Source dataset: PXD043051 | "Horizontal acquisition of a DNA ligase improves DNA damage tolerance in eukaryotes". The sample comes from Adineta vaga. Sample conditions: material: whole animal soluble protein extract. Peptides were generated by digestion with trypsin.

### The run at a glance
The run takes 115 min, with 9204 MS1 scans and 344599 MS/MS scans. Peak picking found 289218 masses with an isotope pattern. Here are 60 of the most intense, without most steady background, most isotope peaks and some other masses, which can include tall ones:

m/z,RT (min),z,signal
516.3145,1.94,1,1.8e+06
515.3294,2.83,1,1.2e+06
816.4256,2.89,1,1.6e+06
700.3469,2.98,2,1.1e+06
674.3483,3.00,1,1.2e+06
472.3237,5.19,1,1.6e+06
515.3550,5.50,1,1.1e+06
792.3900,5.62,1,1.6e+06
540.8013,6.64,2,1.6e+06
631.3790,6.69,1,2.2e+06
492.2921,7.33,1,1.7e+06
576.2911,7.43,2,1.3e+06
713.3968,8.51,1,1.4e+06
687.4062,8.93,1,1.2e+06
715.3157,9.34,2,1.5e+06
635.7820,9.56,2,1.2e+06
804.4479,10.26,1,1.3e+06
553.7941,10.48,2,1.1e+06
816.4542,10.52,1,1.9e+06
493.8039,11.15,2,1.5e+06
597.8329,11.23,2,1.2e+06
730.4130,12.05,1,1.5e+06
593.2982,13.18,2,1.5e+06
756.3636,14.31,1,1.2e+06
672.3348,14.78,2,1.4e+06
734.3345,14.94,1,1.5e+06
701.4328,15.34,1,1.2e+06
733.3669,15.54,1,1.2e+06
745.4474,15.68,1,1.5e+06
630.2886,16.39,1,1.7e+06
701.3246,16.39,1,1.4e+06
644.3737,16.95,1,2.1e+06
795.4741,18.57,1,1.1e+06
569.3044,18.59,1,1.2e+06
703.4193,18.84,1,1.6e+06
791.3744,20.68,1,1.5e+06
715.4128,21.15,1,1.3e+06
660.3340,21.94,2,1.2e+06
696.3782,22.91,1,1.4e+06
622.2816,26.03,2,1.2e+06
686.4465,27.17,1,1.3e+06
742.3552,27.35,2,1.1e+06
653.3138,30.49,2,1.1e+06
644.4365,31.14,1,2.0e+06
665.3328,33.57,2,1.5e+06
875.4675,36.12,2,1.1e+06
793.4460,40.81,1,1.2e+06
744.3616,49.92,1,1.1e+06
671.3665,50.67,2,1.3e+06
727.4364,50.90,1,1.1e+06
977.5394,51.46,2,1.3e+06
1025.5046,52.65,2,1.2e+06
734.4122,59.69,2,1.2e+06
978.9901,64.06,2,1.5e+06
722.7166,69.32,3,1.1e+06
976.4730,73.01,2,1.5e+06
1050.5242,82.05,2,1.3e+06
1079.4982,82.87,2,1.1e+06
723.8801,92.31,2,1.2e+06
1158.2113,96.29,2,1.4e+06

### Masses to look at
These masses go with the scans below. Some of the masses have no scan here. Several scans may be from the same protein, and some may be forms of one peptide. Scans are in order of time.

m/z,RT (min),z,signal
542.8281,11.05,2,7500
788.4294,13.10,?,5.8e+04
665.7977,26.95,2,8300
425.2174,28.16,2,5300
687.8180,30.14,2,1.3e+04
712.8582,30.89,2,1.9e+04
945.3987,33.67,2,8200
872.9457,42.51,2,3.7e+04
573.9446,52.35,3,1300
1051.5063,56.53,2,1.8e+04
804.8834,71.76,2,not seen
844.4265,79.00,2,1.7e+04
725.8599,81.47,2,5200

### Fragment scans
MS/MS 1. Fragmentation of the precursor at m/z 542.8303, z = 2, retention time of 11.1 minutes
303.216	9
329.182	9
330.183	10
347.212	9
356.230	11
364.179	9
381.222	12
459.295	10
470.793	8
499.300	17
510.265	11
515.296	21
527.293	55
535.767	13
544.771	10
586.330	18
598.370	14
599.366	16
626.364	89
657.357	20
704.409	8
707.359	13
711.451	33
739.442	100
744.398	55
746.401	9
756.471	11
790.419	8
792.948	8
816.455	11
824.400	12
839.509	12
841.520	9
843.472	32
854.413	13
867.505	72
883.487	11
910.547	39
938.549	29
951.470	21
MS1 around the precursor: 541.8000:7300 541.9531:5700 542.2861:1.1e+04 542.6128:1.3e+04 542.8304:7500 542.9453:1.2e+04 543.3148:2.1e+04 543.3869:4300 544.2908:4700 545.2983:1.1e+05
Fragment assignments:
ion	m/z
y4	459.295
b4	527.293
b5 +V	626.364
b6 +L	739.442
b7 +Q	867.505
b8 +A	938.549
y3-NH3	329.182
b3-NH3	381.222
b4-NH3	510.265
a4	499.300
a5	598.370
a6	711.451
a7	839.509
a8	910.547
Call: LRQEVLQAK [near certain]
Source protein: Activator of basal transcription 1 (EDS130_LOCUS35209, A0A814Q4K3, Adineta ricciae)

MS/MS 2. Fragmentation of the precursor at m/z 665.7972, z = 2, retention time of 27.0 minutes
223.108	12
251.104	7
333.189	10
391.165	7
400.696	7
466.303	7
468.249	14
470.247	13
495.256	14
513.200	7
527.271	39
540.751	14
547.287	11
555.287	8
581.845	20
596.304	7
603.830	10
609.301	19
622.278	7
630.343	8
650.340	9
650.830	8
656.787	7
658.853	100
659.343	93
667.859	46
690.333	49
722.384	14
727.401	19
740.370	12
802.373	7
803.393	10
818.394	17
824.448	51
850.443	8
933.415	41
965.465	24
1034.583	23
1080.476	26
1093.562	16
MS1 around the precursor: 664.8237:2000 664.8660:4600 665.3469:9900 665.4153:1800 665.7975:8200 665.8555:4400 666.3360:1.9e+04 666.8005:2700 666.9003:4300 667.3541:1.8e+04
Fragment assignments:
ion	m/z
y3 +TGR	333.189
y4 +H	470.247
y5 +G	527.271
y6 +Y	690.333
y7 +Q	818.394
y8 +D	933.415
y9 +F	1080.476
y9 2+	540.751
y10 2+ +Y	622.278
b2 +SY	251.104
b4 +FD	513.200
y7-H2O 2+	400.696
a2	223.108
parent-H2O 2+	656.787
internal FDQ	391.165
Call: SYFDQYGHTGR [near certain]
Source protein: Activator of basal transcription 1 (EDS130_LOCUS35209, A0A814Q4K3, Adineta ricciae)

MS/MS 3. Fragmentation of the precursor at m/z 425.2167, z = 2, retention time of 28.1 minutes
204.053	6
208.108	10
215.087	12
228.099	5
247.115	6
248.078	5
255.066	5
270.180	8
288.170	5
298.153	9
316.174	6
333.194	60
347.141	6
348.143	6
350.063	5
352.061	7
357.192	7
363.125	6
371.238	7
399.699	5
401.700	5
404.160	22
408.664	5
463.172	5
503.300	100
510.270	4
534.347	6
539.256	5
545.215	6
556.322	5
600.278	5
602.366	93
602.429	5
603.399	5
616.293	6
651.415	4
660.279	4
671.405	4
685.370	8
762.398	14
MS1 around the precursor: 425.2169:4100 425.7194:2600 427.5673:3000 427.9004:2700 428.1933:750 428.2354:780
Fragment assignments:
ion	m/z
y2 +WK	333.194
y4 +GI	503.300
y5 +V	602.366
y6 +C[+57.0215]	762.398
b3 +SC[+57.0215]V	347.141
b4 +G	404.160
internal VGI	270.180
internal GIW	357.192
Call: SC[+57.0215]VGIWK [near certain]
Source protein: 60S ribosomal protein L37a (BJG266_LOCUS39277, A0A816CN56, Adineta steineri)

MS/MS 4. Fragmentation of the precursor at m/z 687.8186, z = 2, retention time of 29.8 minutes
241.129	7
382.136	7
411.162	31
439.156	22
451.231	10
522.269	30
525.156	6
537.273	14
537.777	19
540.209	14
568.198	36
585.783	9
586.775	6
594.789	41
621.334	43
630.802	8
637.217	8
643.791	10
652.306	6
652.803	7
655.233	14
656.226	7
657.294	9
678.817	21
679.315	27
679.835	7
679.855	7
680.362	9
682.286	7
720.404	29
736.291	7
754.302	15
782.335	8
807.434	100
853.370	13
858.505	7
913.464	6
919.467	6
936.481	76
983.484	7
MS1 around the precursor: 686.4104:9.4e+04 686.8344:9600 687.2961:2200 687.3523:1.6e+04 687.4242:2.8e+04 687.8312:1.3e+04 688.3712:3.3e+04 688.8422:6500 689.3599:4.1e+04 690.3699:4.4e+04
Fragment assignments: none
Call: unassigned

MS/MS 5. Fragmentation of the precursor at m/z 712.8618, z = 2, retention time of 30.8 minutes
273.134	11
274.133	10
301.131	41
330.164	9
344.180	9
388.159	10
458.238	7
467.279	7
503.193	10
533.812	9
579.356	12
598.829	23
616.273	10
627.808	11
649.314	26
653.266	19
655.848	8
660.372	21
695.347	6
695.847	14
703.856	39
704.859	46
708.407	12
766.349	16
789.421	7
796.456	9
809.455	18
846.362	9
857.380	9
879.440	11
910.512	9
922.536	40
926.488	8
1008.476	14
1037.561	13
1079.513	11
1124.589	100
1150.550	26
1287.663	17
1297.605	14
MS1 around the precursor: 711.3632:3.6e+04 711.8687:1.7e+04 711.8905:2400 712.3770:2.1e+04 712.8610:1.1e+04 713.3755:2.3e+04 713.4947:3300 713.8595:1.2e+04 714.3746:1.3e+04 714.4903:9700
Fragment assignments: none
Call: unknown

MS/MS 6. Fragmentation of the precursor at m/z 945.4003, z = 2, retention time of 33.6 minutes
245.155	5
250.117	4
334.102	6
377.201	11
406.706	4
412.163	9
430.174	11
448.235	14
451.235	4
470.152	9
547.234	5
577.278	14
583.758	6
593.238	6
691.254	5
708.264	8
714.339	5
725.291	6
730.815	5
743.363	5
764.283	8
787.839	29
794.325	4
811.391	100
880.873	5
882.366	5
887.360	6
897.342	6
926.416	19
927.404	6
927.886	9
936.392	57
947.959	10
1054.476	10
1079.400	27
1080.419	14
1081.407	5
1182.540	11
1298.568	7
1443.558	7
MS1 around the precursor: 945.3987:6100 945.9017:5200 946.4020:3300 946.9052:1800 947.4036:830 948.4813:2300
Fragment assignments:
ion	m/z
y3 +AMR	377.201
y4 +A	448.235
y5 +E	577.278
y6 +H	714.339
y7 +P	811.391
y8 +D	926.416
y9 +Q	1054.476
y10 +Q	1182.540
y12 2+ +YD	730.815
y13 2+ +N	787.839
y14 2+ +W	880.873
b3 +EWN	430.174
b4 +Y	593.238
b5 +D	708.264
b8 +QQD	1079.400
b3-H2O	412.163
parent-H2O 2+	936.392
Call: EWNYDQQDPHEAAMR [near certain]
Source protein: Activator of basal transcription 1 (EDS130_LOCUS35209, A0A814Q4K3, Adineta ricciae)

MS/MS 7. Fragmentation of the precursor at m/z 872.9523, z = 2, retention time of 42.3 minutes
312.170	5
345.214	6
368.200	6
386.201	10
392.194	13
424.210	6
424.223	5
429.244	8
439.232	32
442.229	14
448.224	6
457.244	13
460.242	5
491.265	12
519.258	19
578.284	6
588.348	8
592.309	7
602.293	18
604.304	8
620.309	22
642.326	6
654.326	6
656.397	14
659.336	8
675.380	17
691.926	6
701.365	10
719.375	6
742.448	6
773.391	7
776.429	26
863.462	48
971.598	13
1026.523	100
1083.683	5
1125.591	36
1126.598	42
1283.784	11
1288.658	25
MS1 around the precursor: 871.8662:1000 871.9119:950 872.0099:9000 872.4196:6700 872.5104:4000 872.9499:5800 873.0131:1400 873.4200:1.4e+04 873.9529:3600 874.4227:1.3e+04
Fragment assignments:
ion	m/z
y6	588.348
y7 +S	675.380
y8 +T	776.429
y9 +S	863.462
y10 +Y	1026.523
y11 +V	1125.591
y12 +Y	1288.658
b5	386.201
b6 +A	457.244
b7 +Y	620.309
b8 +V	719.375
b6-H2O	439.232
b7-H2O	602.293
b8-H2O	701.365
a6	429.244
a7	592.309
y11 iso1	1126.598
Call: TVAGGAYVYSTSTAAAVR [very likely]
Source protein: 60S ribosomal protein L37a (BJG266_LOCUS39277, A0A816CN56, Adineta steineri)

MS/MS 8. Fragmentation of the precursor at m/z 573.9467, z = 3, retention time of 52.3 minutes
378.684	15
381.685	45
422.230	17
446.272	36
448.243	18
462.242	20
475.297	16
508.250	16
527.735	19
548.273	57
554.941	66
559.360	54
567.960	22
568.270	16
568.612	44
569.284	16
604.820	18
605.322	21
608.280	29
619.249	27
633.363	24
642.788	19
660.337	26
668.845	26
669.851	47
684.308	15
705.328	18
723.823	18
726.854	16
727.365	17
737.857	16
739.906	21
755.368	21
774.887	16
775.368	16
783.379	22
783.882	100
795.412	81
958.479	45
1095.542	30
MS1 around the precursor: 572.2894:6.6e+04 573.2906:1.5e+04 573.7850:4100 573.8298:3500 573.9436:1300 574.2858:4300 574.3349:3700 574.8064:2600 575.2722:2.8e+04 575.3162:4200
Fragment assignments:
ion	m/z
y3 +WTR	462.242
y6 +YGL	795.412
y7 +Y	958.479
y8 +H	1095.542
y8 2+	548.273
y9 2+ +I	604.820
y10 2+ +Q	668.845
y12 2+ +ND	783.379
y13 3+ +P	554.941
b7 2+	381.685
y10-NH3 2+	660.337
parent-NH3 3+	568.270
internal PNDQIH	705.328
y9 2+ iso1	605.322
Call: GPNDQIHYYGLWTR [near certain]
Source protein: Uncharacterized protein (JYZ213_LOCUS29534, A0A814ZXI8, Adineta steineri)

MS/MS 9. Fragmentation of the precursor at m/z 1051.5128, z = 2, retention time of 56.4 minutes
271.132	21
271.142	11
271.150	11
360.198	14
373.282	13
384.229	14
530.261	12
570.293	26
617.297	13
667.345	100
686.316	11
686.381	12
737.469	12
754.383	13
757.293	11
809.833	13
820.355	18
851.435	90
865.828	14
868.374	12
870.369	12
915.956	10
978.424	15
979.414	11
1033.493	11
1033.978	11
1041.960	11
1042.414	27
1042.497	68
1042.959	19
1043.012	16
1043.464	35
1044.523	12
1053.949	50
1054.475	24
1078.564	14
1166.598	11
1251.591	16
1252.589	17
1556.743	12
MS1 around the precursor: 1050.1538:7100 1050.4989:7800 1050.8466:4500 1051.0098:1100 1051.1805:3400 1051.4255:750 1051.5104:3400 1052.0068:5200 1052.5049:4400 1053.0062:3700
Fragment assignments:
ion	m/z
y4	570.293
y5 +P	667.345
y6 +S	754.383
y7 +P	851.435
y9 +NL	1078.564
b3 +QAA	271.142
b4 +I	384.229
b12	1251.591
b5-NH3	530.261
b6-NH3	617.297
b12 iso1	1252.589
Call: QAAIYSSTDSNLPSPPYYK [very likely]
Source protein: Sialate O-acetylesterase domain-containing protein (EDS130_LOCUS34333, A0A815IUB2, Adineta ricciae)

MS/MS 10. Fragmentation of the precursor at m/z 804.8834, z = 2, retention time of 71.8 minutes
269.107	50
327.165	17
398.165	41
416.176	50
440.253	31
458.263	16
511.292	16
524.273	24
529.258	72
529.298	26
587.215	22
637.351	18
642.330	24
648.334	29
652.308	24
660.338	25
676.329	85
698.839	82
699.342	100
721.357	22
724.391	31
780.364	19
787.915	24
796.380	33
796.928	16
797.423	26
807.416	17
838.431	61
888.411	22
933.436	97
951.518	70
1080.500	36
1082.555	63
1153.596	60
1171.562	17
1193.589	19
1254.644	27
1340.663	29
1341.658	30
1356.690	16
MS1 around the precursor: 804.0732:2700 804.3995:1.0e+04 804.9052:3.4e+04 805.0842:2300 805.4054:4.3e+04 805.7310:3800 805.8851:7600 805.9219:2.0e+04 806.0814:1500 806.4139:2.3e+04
Fragment assignments:
ion	m/z
y6	721.357
y8 +PD	933.436
y9 +F	1080.500
y10 +L	1193.589
y11 +F	1340.663
b2 +HM	269.107
b3 +F	416.176
b4 +L	529.258
b5 +F	676.329
b7 +PD	888.411
b3-H2O	398.165
a5	648.334
y11 iso1	1341.658
Call: HMFLFPDINEMSK [very likely]
Source protein: Thioredoxin domain-containing protein (EDS130_LOCUS21348, A0A814QHJ9, Adineta ricciae)

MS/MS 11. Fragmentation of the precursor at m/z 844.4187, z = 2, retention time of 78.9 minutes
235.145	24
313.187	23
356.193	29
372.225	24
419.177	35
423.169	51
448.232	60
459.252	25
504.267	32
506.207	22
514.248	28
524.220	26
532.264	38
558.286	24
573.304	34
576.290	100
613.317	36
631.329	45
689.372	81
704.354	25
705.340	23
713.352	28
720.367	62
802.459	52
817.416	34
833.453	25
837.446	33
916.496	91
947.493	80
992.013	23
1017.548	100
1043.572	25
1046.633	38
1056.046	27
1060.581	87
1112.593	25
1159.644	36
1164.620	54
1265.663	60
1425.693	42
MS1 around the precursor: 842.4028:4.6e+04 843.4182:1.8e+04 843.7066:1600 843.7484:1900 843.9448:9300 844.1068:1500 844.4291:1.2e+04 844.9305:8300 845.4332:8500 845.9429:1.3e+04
Fragment assignments:
ion	m/z
y3 +SWR	448.232
y4 +Q	576.290
y5 +I	689.372
y6 +L	802.459
y7 +N	916.496
y8 +T	1017.548
y9 +F	1164.620
y10 +T	1265.663
y11 +C[+57.0215]	1425.693
y11 2+	713.352
b3 +YVC[+57.0215]	423.169
b4 +T	524.220
y4-H2O	558.286
y11-H2O 2+	704.354
b4-H2O	506.207
a2	235.145
Call: YVC[+57.0215]TFTNLIQSWR [near certain]
Source protein: Sialate O-acetylesterase domain-containing protein (EDS130_LOCUS34333, A0A815IUB2, Adineta ricciae)

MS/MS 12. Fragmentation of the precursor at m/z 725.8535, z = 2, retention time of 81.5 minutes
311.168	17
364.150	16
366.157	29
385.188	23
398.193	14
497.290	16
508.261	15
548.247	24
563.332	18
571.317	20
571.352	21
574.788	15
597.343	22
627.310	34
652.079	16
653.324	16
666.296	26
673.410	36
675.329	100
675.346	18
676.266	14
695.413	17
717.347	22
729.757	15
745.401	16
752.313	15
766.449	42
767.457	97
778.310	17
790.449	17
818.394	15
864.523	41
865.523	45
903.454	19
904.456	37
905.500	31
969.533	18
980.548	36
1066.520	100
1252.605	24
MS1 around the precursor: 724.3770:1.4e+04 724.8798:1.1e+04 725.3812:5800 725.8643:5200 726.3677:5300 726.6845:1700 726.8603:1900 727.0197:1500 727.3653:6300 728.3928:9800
Fragment assignments:
ion	m/z
y5	673.410
y7 +DD	903.454
y8 +Y	1066.520
y9 +W	1252.605
y10 2+ +P	675.329
b3 +TPW	385.188
b4 +Y	548.247
b6 +DD	778.310
parent-NH3 2+	717.347
Call: TPWYDDIWNIK [likely]
Source protein: Activator of basal transcription 1 (EDS130_LOCUS35209, A0A814Q4K3, Adineta ricciae), if the peptide is right

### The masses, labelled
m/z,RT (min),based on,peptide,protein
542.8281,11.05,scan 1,LRQEVLQAK,Activator of basal transcription 1 (A0A814Q4K3)
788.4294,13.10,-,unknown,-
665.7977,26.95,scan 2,SYFDQYGHTGR,Activator of basal transcription 1 (A0A814Q4K3)
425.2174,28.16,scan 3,SC[+57.0215]VGIWK,60S ribosomal protein L37a (A0A816CN56)
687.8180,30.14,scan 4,unknown,-
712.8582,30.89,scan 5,unknown,-
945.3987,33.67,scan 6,EWNYDQQDPHEAAMR,Activator of basal transcription 1 (A0A814Q4K3)
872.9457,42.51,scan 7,TVAGGAYVYSTSTAAAVR,60S ribosomal protein L37a (A0A816CN56)
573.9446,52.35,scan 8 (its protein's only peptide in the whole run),GPNDQIHYYGLWTR,Uncharacterized protein (A0A814ZXI8) (rests on one peptide)
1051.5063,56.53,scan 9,QAAIYSSTDSNLPSPPYYK,Sialate O-acetylesterase domain-containing protein (A0A815IUB2)
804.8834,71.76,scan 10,HMFLFPDINEMSK,Thioredoxin domain-containing protein (A0A814QHJ9)
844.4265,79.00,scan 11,YVC[+57.0215]TFTNLIQSWR,Sialate O-acetylesterase domain-containing protein (A0A815IUB2)
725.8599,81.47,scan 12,TPWYDDIWNIK (uncertain),"Activator of basal transcription 1 (A0A814Q4K3), if the peptide is right"

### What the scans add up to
- Scans 1, 2 and 6: 3 peptides of Activator of basal transcription 1 (EDS130_LOCUS35209, A0A814Q4K3, Adineta ricciae). These scans cover residues 59-69, 155-163 and 197-211 of its 236 residues. Scan 12 may belong here too.
- Scans 3 and 7: 2 peptides of 60S ribosomal protein L37a (BJG266_LOCUS39277, A0A816CN56, Adineta steineri). These scans cover residues 50-56 and 63-80 of its 92 residues.
- Scans 9 and 11: 2 peptides of Sialate O-acetylesterase domain-containing protein (EDS130_LOCUS34333, A0A815IUB2, Adineta ricciae). These scans cover residues 285-297 and 487-505 of its 507 residues.